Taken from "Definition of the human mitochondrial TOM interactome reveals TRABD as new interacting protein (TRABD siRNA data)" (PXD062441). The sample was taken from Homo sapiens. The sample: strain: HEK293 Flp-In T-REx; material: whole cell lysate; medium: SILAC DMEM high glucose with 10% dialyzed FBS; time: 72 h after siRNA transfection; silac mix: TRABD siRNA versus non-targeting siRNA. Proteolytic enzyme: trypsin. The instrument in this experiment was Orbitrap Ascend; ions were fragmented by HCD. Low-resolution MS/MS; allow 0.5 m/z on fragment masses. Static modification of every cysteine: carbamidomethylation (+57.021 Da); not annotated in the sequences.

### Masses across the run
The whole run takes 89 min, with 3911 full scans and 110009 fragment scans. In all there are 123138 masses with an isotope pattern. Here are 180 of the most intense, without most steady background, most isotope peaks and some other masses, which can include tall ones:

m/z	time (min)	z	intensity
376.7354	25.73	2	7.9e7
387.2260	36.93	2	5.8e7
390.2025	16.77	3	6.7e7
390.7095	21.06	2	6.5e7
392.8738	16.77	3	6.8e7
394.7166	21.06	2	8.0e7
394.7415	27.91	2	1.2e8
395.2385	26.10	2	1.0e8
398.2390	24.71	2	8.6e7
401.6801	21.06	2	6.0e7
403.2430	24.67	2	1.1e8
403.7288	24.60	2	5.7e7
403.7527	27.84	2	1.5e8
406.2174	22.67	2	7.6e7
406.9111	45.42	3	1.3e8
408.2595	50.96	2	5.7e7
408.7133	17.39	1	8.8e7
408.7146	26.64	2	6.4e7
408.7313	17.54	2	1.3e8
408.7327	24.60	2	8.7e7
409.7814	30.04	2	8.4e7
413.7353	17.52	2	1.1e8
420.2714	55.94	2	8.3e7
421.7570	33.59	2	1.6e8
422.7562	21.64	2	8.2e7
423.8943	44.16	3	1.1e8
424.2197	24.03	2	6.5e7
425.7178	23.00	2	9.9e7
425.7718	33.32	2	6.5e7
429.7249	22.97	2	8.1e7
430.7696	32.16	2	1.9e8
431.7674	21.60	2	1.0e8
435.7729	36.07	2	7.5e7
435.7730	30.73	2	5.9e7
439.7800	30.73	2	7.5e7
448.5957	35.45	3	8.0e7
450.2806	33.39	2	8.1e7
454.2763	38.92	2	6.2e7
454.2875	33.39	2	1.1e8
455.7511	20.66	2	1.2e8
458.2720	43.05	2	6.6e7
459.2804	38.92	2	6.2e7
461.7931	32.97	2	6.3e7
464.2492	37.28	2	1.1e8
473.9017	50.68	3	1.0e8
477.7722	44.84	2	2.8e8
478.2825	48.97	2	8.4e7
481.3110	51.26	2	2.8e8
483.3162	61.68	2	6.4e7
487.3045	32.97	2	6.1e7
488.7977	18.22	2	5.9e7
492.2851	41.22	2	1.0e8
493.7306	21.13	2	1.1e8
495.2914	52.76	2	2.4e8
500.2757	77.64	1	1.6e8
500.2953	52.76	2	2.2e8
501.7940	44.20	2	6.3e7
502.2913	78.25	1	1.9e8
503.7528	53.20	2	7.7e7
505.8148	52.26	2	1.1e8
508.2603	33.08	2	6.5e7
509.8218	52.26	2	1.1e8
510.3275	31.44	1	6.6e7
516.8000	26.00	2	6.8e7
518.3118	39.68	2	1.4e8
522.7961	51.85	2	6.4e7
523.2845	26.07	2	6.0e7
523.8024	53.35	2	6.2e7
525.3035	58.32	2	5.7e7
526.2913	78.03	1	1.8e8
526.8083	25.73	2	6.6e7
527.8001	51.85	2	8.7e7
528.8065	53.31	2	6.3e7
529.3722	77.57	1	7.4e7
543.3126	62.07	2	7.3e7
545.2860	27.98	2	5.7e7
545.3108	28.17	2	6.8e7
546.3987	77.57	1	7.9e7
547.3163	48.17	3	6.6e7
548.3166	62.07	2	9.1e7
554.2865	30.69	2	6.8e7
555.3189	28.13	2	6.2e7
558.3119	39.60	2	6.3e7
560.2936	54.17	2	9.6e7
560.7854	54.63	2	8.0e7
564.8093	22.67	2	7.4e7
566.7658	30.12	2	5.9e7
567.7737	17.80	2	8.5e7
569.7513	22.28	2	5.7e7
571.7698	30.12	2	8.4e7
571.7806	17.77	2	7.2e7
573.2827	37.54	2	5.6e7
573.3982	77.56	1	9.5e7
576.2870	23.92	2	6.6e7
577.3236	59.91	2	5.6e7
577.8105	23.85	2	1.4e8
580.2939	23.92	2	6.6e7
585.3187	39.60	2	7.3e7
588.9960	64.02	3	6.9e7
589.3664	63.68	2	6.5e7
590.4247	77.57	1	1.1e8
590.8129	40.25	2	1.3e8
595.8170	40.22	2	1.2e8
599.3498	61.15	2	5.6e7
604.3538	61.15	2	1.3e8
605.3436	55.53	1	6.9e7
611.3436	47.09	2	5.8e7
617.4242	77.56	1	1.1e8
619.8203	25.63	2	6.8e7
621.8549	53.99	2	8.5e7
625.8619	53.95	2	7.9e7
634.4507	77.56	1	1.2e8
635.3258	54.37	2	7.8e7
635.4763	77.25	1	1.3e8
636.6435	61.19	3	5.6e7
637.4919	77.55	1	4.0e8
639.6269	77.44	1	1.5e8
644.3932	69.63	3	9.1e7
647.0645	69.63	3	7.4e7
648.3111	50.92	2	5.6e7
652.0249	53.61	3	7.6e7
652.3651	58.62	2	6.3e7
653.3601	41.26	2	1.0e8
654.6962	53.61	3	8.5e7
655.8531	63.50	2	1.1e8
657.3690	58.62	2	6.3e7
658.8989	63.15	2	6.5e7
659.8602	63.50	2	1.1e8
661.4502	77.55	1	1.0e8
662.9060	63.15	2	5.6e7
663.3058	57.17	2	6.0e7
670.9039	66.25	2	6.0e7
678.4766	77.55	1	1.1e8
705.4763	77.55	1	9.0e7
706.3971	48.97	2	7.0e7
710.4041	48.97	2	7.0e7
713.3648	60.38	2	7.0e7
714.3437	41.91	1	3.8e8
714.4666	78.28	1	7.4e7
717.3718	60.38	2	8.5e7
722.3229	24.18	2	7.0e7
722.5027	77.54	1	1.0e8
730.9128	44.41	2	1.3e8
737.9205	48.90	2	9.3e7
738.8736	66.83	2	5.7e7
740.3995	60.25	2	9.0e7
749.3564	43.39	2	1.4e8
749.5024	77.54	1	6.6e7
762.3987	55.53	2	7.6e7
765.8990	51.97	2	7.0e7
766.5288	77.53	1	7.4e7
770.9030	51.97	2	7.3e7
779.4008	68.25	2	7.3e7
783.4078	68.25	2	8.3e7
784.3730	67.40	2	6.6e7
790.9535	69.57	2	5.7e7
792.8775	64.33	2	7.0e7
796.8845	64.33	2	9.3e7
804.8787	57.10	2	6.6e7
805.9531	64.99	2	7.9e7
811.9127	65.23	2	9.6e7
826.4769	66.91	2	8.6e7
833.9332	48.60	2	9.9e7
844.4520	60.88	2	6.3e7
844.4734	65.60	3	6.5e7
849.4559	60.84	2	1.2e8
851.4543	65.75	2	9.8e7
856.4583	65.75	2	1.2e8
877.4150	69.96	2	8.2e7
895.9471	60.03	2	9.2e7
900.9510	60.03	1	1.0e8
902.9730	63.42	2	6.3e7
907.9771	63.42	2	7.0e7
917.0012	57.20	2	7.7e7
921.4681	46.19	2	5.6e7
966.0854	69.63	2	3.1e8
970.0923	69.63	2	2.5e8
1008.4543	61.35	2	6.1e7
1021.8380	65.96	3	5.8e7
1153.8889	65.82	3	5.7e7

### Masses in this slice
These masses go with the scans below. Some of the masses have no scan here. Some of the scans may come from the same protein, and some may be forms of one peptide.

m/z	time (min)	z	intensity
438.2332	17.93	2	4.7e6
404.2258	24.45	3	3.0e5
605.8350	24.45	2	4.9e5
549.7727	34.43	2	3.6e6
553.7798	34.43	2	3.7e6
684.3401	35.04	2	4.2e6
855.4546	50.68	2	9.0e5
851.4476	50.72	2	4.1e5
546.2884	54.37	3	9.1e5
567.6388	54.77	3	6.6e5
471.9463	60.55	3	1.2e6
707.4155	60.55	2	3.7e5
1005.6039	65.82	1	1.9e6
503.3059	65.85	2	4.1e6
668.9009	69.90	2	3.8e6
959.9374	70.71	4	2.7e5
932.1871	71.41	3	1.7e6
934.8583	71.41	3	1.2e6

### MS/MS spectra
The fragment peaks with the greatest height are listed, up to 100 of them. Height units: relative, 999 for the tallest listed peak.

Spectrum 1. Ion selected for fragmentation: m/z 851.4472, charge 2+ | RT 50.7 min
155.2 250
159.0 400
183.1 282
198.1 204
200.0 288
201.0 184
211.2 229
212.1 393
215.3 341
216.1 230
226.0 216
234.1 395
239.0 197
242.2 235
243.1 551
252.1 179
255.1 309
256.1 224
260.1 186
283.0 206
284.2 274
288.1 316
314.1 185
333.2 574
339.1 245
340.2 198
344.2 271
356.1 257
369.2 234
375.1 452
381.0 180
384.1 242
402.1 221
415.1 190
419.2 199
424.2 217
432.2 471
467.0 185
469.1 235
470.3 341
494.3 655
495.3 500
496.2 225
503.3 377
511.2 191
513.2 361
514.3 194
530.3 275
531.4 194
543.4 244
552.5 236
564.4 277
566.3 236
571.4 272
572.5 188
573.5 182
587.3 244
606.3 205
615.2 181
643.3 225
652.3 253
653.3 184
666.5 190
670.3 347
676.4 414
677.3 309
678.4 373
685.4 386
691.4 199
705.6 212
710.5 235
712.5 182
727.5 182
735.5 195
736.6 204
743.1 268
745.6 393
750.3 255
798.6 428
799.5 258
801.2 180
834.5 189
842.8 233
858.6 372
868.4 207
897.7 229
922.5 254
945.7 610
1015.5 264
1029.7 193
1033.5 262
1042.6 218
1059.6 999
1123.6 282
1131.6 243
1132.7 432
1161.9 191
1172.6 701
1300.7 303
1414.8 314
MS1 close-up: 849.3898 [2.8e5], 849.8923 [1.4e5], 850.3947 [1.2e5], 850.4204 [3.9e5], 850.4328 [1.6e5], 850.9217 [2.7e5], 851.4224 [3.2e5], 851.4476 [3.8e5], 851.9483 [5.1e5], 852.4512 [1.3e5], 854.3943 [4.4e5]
Peak identities:
mz,ion
234.1,y2
333.2,y3
432.2,y4
503.3,y5
858.6,y8
945.7,y9
1059.6,y10
1172.6,y11
1300.7,y12
1414.8,y13
288.1,b2
402.1,b3
643.3,b5
1042.6,y10-NH3
384.1,b3-H2O
513.2,b4-NH3
260.1,a2
615.2,a5
530.3,b4 or y10(2+)
First choice: WTNQLNSLNQAVVSK, 99%

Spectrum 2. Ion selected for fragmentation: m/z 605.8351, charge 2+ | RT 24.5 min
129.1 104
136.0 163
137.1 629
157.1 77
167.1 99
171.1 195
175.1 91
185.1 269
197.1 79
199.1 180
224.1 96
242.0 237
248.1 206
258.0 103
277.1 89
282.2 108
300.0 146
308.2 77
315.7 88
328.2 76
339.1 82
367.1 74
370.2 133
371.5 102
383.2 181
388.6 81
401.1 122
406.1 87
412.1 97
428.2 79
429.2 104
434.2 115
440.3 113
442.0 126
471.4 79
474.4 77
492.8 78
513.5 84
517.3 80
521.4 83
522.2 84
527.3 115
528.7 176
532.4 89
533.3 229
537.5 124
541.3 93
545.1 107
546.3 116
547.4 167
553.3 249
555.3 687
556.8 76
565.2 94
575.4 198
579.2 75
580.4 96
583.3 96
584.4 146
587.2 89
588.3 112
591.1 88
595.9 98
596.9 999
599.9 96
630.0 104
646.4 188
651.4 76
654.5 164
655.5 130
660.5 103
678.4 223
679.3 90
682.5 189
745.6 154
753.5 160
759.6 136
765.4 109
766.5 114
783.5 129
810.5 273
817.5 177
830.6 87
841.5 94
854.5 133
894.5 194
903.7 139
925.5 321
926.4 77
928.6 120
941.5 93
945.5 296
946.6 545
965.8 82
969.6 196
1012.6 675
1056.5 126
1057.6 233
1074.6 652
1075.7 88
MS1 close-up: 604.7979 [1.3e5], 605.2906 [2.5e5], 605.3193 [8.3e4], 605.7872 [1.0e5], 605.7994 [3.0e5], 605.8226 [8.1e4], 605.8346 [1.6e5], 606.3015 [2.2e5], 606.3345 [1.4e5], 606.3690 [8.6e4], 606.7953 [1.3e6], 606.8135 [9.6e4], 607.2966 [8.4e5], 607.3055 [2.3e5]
Peak identities:
mz,ion
370.2,y3
533.3,y4
646.4,y5
830.6,y7
945.5,y8
1074.6,y9
678.4,b6
841.5,b7
1056.5,b9
137.1,y1-H2O
1057.6,y9-NH3
248.1,b2-H2O
434.2,b4-H2O
547.4,b5-H2O
596.9,p-H2O(2+)
679.3,b6 M+1
1075.7,y9 M+1
First choice: K(+8.01)EDALLYQSK(+8.01), 99%

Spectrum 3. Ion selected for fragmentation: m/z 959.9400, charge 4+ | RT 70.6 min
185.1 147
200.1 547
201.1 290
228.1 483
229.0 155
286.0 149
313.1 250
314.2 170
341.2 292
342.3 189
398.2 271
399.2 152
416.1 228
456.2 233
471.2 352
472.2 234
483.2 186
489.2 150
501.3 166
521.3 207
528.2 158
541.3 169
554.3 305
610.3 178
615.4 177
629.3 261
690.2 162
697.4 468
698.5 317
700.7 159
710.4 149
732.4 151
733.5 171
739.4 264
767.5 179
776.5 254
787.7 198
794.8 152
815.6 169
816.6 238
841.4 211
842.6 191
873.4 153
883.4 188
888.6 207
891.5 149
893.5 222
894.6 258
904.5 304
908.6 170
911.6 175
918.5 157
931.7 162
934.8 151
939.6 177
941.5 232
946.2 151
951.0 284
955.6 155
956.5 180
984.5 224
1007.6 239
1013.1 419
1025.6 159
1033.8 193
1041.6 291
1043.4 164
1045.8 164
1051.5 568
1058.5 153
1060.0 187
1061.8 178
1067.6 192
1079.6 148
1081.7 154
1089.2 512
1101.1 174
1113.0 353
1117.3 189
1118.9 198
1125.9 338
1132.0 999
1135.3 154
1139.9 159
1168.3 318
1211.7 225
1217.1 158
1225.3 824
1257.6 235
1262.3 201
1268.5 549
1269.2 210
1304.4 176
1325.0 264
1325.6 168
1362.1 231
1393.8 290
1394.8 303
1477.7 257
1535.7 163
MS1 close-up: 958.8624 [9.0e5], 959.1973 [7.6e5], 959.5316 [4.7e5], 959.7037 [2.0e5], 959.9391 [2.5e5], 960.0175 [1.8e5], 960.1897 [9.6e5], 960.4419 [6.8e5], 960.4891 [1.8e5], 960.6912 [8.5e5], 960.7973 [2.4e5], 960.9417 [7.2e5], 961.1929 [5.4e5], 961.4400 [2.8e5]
Peak identities:
mz,ion
185.1,y1
200.1,y3(2+)
528.2,y4
629.3,y5
776.5,y6
904.5,y7
1041.6,y8
1257.6,y10
1477.7,y12
739.4,y12(2+)
918.5,y15(2+)
1168.3,y19(2+)
1362.1,y22(2+)
1013.1,y25(3+)
1051.5,y26(3+)
1089.2,y27(3+)
1113.0,y28(3+)
1132.0,y29(3+)
951.0,b18(2+)
1058.5,b20(2+)
313.1,b4-H2O
483.2,b6-H2O
554.3,b7-H2O
501.3,b6 or b11(2+)
984.5,b11-NH3 or y24(3+)
955.6,p-H2O(4+)
First choice: EGSGIGAIDSNLDWSHNFTNMLGYTDHQFTELTR(+10.01), 99%

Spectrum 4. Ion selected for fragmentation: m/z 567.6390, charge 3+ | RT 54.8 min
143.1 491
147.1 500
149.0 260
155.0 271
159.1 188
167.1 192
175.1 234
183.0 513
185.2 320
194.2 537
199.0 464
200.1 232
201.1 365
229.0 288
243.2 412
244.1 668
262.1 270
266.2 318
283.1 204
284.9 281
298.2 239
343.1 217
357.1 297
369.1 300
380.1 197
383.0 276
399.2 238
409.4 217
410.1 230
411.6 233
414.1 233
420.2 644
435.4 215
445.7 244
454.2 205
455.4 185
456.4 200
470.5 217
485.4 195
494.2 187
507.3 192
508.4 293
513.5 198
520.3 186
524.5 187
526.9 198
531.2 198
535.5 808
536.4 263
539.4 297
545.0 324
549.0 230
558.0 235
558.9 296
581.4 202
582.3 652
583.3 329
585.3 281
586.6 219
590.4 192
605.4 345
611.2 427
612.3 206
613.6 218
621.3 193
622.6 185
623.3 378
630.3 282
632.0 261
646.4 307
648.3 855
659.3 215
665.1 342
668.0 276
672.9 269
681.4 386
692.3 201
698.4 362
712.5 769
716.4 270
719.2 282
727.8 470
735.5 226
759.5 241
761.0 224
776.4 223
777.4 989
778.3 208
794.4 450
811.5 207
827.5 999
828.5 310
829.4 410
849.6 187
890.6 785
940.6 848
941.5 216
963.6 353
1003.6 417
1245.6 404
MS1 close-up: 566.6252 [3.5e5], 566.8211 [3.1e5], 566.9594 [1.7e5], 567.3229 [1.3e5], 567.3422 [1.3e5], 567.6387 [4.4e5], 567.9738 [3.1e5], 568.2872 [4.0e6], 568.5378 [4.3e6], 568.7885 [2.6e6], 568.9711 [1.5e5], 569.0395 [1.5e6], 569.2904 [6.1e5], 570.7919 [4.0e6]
Peak identities:
mz,ion
155.0,y1
283.1,y2
420.2,y3
535.5,y4
648.3,y5
777.4,y6
890.6,y7
445.7,y7(2+)
1003.6,y8
1245.6,y10
623.3,y10(2+)
672.9,y11(2+)
794.4,y13(2+)
229.0,b2
357.1,b3
456.4,b4
698.4,b6
811.5,b7
630.3,y5-H2O
759.5,y6-H2O
201.1,a2
536.4,y4 M+1
778.3,y6 M+1
First choice: IDQVNQLLELDHQK(+8.01), 99%

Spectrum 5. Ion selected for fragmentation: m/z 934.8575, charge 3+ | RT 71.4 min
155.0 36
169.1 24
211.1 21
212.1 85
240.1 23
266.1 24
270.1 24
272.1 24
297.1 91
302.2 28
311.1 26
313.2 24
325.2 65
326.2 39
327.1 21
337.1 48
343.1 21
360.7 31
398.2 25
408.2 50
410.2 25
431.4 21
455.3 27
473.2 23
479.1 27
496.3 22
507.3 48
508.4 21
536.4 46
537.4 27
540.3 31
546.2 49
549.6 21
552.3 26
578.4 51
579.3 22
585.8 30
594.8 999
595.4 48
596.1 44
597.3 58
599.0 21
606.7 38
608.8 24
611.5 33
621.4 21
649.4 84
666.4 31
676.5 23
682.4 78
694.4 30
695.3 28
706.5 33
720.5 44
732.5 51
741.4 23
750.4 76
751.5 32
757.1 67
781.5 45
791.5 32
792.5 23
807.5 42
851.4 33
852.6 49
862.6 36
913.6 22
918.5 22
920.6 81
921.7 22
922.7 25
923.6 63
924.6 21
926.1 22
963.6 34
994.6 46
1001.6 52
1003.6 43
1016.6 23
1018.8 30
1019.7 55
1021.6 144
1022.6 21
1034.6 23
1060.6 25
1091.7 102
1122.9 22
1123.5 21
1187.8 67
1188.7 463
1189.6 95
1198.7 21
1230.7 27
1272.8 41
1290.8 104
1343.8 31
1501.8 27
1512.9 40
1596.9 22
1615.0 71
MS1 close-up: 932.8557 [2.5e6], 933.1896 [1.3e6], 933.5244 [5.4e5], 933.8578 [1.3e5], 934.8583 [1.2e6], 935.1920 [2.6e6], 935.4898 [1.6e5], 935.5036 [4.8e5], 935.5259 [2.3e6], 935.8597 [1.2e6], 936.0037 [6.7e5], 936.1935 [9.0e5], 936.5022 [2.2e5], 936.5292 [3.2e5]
Peak identities:
mz,ion
398.2,y4
540.3,y6
611.5,y7
682.4,y8
781.5,y9
852.6,y10
923.6,y11
994.6,y12
1091.7,y13
1188.7,y14
594.8,y14(2+)
1512.9,y18
757.1,y18(2+)
597.3,b6
694.4,b7
920.6,b9
1021.6,b10
1290.8,b13
1501.8,b16
1615.0,b17
1003.6,b10-H2O
1272.8,b13-H2O
921.7,b9 M+1
924.6,y11 M+1
1022.6,b10 M+1
1189.6,y14 M+1
First choice: AVTPPMPLLTPATPGGLPPAAAVAAAAATAK(+8.01), 99%

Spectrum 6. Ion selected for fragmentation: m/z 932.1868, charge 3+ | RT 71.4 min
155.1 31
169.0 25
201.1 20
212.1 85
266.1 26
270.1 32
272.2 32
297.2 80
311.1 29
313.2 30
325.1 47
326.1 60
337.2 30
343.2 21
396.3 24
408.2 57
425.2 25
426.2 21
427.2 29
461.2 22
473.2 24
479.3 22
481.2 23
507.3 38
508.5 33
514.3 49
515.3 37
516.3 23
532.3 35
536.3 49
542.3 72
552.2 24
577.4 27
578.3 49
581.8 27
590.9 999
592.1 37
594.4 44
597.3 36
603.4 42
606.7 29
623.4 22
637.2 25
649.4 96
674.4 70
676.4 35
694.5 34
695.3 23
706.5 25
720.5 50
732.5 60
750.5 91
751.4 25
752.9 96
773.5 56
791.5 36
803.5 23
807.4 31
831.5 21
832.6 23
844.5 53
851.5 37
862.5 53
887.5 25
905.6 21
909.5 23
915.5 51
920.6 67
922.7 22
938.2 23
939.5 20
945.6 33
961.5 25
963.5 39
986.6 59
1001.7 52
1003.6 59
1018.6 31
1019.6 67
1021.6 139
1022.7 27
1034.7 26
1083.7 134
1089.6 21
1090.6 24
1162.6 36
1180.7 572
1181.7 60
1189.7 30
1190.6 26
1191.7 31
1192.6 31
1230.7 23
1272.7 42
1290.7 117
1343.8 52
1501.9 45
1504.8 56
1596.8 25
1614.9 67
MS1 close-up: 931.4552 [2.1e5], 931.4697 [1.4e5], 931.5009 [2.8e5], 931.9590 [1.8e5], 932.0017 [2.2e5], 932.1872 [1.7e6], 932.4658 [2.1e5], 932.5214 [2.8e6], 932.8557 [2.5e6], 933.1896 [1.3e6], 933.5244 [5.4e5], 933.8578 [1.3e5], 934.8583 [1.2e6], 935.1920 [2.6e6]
Compared with scan 5, the neutral mass is about 8.01 Da lighter. Shared peaks include that scan's b6, b7, b9, b10, b13, b16 and b17. Shifted by that mass: that scan's y6 to 532.3, y7 to 603.4, y8 to 674.4, y9 to 773.5, y10 to 844.5.
Peak identities:
mz,ion
461.2,y5
532.3,y6
603.4,y7
674.4,y8
773.5,y9
844.5,y10
915.5,y11
986.6,y12
1083.7,y13
1180.7,y14
590.9,y14(2+)
1504.8,y18
752.9,y18(2+)
803.5,y19(2+)
887.5,y21(2+)
938.2,y22(2+)
272.2,b3
597.3,b6
694.5,b7
807.4,b8
920.6,b9
1021.6,b10
1189.7,b12
1290.7,b13
1501.9,b16
1614.9,b17
201.1,y2-NH3
514.3,y6-H2O
1003.6,b10-H2O
1272.7,b13-H2O
1022.7,b10 M+1
1181.7,y14 M+1
1190.6,b12 M+1
First choice: AVTPPMPLLTPATPGGLPPAAAVAAAAATAK, 99%

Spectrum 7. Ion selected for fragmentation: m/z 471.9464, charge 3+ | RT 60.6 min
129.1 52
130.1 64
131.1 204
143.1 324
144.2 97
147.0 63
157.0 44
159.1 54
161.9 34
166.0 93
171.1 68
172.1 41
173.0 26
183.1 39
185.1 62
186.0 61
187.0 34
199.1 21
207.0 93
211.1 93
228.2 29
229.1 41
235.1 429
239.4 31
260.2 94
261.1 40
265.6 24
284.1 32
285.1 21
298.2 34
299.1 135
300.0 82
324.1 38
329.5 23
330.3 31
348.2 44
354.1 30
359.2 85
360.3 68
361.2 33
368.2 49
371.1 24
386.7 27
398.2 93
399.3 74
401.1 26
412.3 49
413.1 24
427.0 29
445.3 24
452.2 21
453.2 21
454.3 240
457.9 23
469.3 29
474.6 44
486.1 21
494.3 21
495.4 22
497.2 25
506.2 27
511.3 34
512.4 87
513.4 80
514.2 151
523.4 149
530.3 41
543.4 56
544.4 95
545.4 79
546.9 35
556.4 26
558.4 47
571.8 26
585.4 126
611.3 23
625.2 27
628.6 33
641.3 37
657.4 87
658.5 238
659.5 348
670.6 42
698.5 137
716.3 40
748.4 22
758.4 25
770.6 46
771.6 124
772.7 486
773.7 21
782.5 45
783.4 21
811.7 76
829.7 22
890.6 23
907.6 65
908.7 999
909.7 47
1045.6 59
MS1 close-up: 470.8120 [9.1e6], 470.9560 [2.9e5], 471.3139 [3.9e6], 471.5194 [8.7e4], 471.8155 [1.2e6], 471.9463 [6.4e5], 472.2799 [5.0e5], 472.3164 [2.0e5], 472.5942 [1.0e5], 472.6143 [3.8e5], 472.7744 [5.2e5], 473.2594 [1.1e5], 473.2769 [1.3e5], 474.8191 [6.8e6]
Peak identities:
mz,ion
185.1,y1
298.2,y2
454.3,y4
585.4,y5
698.5,y6
908.7,y8
1045.6,y9
523.4,y9(2+)
159.1,b2
506.2,b5
716.3,b7
829.7,b8
131.1,a2
909.7,y8 M+1
First choice: SAIPHPLIMGVIR(+10.01), 99%

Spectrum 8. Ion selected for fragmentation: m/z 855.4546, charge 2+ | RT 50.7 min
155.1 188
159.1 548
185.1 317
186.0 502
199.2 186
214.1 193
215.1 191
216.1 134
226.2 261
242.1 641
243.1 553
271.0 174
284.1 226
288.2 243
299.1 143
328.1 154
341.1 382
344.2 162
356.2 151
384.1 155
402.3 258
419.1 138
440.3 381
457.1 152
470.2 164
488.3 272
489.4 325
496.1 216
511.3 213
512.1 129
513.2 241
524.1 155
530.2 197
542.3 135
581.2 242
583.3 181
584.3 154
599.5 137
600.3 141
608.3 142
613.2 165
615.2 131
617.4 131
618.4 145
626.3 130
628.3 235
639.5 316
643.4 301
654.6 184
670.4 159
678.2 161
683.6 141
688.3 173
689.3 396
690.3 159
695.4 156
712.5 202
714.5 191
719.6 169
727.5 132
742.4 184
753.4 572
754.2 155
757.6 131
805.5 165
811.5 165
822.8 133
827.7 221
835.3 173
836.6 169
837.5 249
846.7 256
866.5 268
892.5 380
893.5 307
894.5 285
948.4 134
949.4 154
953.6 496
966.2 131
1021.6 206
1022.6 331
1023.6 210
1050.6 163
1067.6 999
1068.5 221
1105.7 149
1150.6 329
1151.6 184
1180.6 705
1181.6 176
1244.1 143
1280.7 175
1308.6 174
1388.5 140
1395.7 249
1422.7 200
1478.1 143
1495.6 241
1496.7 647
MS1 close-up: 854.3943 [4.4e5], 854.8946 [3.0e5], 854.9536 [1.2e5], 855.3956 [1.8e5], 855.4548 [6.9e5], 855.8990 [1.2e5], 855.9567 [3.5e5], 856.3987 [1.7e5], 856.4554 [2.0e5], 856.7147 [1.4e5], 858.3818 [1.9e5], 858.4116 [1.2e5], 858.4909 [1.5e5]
Compared with scan 1, this peptide measures about 8.01 Da heavier. Shared peaks include scan 1's b2, b3 and b5. Moved by the same mass: that scan's y2 to 242.1, y3 to 341.1, y4 to 440.3, y5 to 511.3, y8 to 866.5.
Peak identities:
mz,ion
155.1,y1
242.1,y2
341.1,y3
440.3,y4
511.3,y5
639.5,y6
753.4,y7
866.5,y8
953.6,y9
1067.6,y10
1180.6,y11
1308.6,y12
1422.7,y13
288.2,b2
402.3,b3
530.2,b4
643.4,b5
757.6,b6
1050.6,y10-NH3
384.1,b3-H2O
513.2,b4-NH3
626.3,b5-NH3
846.7,p-H2O(2+)
1068.5,y10 M+1
First choice: WTNQLNSLNQAVVSK(+8.01), 99%

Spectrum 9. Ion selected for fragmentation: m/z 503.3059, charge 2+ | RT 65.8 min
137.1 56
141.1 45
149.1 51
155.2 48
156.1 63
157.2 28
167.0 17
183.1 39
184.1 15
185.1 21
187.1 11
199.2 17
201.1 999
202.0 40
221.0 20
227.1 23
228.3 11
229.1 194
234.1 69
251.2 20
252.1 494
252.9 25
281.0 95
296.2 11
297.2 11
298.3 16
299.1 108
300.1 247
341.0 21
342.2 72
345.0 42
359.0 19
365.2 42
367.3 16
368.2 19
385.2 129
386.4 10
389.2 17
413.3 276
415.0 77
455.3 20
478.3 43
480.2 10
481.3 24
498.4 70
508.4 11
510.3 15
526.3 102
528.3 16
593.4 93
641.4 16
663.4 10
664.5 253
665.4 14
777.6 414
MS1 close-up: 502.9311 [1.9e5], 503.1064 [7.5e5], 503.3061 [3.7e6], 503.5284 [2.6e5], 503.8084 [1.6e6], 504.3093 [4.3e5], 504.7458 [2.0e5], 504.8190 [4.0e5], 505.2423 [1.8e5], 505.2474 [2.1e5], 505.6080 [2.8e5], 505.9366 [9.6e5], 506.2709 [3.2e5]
Peak identities:
mz,ion
155.2,y1
252.1,y2
365.2,y3
478.3,y4
593.4,y5
664.5,y6
777.6,y7
229.1,b2
342.2,b3
413.3,b4
137.1,y1-H2O
234.1,y2-H2O
201.1,a2
385.2,a4
665.4,y6 M+1
First choice: DILADLIPK(+8.01), 99%

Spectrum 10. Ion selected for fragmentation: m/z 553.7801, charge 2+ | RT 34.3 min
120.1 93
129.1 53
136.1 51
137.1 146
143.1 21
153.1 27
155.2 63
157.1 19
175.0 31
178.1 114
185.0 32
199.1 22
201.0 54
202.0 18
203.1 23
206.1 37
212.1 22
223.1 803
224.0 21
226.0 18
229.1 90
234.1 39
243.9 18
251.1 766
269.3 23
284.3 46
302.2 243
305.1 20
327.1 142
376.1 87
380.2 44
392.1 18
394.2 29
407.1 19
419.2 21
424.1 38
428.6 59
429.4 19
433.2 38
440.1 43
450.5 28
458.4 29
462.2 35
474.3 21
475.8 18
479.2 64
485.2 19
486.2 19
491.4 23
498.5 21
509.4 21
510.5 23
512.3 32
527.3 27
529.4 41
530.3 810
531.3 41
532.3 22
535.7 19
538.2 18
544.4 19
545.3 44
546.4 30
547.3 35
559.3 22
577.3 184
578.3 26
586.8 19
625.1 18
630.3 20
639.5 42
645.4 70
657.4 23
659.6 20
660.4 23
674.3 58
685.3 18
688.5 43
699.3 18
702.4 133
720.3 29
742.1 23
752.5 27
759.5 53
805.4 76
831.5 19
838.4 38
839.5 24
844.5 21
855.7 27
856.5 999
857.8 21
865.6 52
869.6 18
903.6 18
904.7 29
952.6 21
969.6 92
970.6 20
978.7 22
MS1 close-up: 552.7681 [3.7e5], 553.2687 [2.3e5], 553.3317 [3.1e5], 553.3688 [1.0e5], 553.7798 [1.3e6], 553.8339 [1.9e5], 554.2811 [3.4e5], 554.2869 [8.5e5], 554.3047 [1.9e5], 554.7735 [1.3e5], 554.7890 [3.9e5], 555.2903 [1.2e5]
Peak identities:
mz,ion
155.2,y1
302.2,y2
433.2,y3
530.3,y4
645.4,y5
856.5,y7
969.6,y8
251.1,b2
462.2,b4
577.3,b5
674.3,b6
805.4,b7
137.1,y1-H2O
838.4,y7-H2O
559.3,b5-H2O
657.4,b6-NH3
223.1,a2
120.1,F immonium
531.3,y4 M+1
578.3,b5 M+1
970.6,y8 M+1
First choice: HLPNDPMFK(+8.01), 99%

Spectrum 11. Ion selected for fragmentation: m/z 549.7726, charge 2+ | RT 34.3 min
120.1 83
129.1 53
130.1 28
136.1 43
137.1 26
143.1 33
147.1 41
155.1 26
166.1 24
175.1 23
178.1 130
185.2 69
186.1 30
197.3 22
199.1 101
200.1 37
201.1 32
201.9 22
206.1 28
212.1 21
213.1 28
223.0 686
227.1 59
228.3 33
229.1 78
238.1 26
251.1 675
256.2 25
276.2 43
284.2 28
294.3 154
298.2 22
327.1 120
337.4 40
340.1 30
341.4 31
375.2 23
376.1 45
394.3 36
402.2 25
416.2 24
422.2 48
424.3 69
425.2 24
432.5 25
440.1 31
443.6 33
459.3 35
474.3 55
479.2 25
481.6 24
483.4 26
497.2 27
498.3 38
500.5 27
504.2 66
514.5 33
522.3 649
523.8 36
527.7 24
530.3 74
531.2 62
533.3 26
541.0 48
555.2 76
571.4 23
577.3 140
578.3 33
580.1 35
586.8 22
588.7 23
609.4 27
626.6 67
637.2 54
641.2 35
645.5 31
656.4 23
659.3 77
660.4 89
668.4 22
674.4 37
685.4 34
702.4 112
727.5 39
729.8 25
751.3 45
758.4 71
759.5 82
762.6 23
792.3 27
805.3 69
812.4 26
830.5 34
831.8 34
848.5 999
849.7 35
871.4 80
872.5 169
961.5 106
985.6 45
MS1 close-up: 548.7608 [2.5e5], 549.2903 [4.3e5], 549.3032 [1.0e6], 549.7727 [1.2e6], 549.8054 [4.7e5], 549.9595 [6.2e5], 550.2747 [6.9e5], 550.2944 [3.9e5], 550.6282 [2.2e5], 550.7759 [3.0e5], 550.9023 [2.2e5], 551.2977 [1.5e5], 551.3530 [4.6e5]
Compared with scan 10, this peptide measures about 8.01 Da lighter. The peaks in common include that scan's b2, b5, b6 and b7. Shifted by that mass: that scan's y1 to 147.1, y2 to 294.3, y4 to 522.3, y5 to 637.2, y7 to 848.5.
Peak identities:
mz,ion
147.1,y1
294.3,y2
522.3,y4
637.2,y5
751.3,y6
848.5,y7
961.5,y8
251.1,b2
577.3,b5
674.4,b6
805.3,b7
276.2,y2-H2O
830.5,y7-H2O
656.4,b6-H2O
120.1,F immonium
578.3,b5 M+1
First choice: HLPNDPMFK, 99%

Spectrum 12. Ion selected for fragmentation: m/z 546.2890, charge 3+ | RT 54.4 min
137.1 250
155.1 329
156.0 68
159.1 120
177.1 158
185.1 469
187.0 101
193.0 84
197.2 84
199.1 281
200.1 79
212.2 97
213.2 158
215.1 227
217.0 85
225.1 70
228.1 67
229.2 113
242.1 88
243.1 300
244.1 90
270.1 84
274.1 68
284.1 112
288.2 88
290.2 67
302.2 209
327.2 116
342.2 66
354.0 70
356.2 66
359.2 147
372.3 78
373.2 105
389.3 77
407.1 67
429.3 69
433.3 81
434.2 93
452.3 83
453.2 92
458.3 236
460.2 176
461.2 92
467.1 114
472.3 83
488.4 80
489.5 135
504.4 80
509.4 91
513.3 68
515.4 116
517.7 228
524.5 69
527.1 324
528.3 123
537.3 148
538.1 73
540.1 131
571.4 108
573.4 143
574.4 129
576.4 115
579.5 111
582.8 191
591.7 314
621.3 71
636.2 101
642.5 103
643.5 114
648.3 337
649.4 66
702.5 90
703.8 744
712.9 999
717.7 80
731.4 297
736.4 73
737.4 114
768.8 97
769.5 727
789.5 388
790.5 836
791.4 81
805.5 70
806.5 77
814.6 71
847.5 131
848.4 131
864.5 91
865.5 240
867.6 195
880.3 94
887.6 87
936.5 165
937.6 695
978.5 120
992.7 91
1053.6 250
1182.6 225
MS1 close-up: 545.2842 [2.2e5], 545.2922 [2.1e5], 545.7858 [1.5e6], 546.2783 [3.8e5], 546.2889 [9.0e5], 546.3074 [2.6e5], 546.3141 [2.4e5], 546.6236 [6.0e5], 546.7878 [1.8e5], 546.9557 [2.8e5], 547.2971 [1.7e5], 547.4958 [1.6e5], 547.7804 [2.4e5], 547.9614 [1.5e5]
Peak identities:
mz,ion
155.1,y1
302.2,y2
359.2,y3
731.4,y6
867.6,y7
434.2,y7(2+)
290.2,y7(3+)
1053.6,y9
527.1,y9(2+)
1182.6,y10
591.7,y10(2+)
648.3,y11(2+)
712.9,y12(2+)
769.5,y13(2+)
513.3,y13(3+)
213.2,b2
137.1,y1-H2O
185.1,a2
159.1,W immonium
First choice: VLELEGEK(+8.01)GEWGFK(+8.01), 99%

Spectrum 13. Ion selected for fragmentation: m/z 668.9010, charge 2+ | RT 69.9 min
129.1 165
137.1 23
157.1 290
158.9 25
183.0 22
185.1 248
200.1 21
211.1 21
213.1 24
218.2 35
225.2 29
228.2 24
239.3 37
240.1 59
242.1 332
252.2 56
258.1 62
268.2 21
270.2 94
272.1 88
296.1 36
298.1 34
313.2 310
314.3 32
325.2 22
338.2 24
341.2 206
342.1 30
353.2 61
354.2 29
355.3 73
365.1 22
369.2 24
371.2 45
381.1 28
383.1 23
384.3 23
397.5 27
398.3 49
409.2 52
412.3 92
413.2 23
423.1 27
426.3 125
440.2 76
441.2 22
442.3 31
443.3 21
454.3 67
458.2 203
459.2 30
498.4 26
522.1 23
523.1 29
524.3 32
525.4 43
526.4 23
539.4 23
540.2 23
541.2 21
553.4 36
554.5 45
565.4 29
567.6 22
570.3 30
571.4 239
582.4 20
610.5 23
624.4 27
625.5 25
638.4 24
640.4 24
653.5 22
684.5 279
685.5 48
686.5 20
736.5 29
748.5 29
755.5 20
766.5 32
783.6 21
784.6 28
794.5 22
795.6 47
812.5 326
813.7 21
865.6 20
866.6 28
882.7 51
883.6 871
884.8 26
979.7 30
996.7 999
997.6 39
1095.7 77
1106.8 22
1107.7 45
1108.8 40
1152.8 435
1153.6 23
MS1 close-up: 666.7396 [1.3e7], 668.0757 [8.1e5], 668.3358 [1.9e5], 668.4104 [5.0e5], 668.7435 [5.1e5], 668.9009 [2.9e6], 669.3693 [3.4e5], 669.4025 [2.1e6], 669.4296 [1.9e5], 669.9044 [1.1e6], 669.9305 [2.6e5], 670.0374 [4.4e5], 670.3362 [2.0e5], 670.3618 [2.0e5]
Peak identities:
mz,ion
272.1,y2
458.2,y3
571.4,y4
684.5,y5
812.5,y6
883.6,y7
996.7,y8
1095.7,y9
1152.8,y10
242.1,b3
341.2,b4
454.3,b5
525.4,b6
653.5,b7
766.5,b8
794.5,y6-H2O
865.6,y7-H2O
748.5,b8-H2O
157.1,a2
313.2,a4
426.3,a5
185.1,y1 or b2
459.2,y3 M+1
685.5,y5 M+1
813.7,y6 M+1
997.6,y8 M+1
1153.6,y10 M+1
First choice: ALGVLAQLIWSR(+10.01), 99%

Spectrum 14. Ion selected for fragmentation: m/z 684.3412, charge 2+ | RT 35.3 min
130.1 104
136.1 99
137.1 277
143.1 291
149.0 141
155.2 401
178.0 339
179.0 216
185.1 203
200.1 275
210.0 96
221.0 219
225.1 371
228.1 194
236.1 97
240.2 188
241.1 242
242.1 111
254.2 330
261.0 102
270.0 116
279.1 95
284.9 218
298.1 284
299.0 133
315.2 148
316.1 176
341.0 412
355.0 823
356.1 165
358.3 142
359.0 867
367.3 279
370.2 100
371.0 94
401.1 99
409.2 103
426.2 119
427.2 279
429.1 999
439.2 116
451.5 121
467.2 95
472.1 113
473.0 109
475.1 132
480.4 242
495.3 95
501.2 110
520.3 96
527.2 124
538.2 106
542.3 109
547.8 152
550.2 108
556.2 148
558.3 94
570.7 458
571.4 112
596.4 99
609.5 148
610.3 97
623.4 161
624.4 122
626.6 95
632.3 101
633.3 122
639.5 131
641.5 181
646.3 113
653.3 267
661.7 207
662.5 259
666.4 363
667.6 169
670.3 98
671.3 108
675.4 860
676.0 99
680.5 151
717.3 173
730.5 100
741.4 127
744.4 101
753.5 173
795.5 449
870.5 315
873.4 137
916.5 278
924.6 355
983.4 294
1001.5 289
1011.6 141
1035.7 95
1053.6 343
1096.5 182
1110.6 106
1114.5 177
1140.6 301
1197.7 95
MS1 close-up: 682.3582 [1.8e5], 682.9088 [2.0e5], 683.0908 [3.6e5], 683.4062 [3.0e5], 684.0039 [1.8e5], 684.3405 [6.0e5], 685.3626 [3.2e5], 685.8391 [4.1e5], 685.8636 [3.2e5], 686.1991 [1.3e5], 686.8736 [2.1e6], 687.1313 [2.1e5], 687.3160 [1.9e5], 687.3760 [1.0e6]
Peak identities:
mz,ion
155.2,y1
254.2,y2
367.3,y3
480.4,y4
609.5,y5
680.5,y6
341.0,y6(2+)
795.5,y7
924.6,y8
1053.6,y9
315.2,b3
1001.5,b9
1114.5,b10
137.1,y1-H2O
662.5,y6-H2O
298.1,b3-NH3
426.2,b4-H2O
427.2,b4-NH3
556.2,b5-NH3
671.3,b6-NH3
983.4,b9-H2O
1096.5,b10-H2O
675.4,p-H2O(2+)
First choice: QGEEEDAEIIVK(+8.01), 99%

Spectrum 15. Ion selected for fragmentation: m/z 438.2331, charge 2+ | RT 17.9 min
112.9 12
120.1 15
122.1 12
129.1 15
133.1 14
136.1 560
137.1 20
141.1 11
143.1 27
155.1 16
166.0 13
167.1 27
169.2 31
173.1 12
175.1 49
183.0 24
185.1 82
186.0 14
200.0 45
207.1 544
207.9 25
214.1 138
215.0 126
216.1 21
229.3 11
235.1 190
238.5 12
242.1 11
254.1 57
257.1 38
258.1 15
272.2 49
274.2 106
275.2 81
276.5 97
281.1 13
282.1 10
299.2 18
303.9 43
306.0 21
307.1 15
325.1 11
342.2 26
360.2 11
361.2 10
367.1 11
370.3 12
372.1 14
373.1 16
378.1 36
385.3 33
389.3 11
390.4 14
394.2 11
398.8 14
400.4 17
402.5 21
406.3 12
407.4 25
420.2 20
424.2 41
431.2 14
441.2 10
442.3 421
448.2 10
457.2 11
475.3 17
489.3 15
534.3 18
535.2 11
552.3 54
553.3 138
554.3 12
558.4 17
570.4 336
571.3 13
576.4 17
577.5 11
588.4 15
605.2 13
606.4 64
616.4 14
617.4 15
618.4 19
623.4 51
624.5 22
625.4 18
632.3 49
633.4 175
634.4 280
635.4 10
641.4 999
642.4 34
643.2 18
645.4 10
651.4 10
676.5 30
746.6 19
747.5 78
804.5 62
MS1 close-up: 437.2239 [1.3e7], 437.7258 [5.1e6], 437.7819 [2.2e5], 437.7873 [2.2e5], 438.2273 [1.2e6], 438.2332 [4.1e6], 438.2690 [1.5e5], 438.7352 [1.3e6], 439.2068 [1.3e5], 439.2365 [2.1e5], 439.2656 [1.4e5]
Peak identities:
mz,ion
185.1,y1
272.2,y2
385.3,y3
442.3,y4
570.4,y5
641.4,y6
804.5,y7
235.1,b2
167.1,y1-H2O
254.1,y2-H2O
424.2,y4-H2O
552.3,y5-H2O
553.3,y5-NH3
623.4,y6-H2O
207.1,a2
136.1,Y immonium
554.3,y5-NH3 M+1
571.3,y5 M+1
624.5,y6-H2O M+1
642.4,y6 M+1
First choice: AYAQGISR(+10.01), 99%

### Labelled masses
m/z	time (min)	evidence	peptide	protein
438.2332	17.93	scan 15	AYAQGISR(+10.01)	CS
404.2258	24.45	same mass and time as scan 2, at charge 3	K(+8.01)EDALLYQSK(+8.01)	EMD
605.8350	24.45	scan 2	K(+8.01)EDALLYQSK(+8.01)	EMD
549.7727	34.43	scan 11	HLPNDPMFK	CS
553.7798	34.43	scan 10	HLPNDPMFK(+8.01)	CS
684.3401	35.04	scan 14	QGEEEDAEIIVK(+8.01)	PUF60
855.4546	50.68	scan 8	WTNQLNSLNQAVVSK(+8.01)	COPS2
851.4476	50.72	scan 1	WTNQLNSLNQAVVSK	COPS2
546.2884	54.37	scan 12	VLELEGEK(+8.01)GEWGFK(+8.01)	COPS2
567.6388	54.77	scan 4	IDQVNQLLELDHQK(+8.01)	COPS2
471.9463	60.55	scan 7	SAIPHPLIMGVIR(+10.01)	COPS2
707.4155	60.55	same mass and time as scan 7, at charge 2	SAIPHPLIMGVIR(+10.01)	COPS2
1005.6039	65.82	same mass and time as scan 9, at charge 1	DILADLIPK(+8.01)	CS
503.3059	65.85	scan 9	DILADLIPK(+8.01)	CS
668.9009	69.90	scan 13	ALGVLAQLIWSR(+10.01)	CS
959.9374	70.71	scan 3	EGSGIGAIDSNLDWSHNFTNMLGYTDHQFTELTR(+10.01)	CS
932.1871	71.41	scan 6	AVTPPMPLLTPATPGGLPPAAAVAAAAATAK	PUF60
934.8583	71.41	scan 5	AVTPPMPLLTPATPGGLPPAAAVAAAAATAK(+8.01)	PUF60

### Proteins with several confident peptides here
- Scans 1, 4, 7, 8 and 12: 4 peptides of COP9 signalosome complex subunit 2 (COPS2, P61201). These scans cover residues 57-70, 226-238, 402-415 and 427-441 of its 443 residues.
- Scans 3, 9, 10, 11, 13 and 15: 5 peptides of Citrate synthase, mitochondrial (CS, O75390). These scans cover residues 35-43, 184-191, 223-256, 367-375 and 429-440 of its 466 residues.
- Scans 5, 6 and 14: 2 peptides of Poly(U)-binding-splicing factor PUF60 (PUF60, Q9UHX1). These scans cover residues 302-332 and 503-514 of its 559 residues.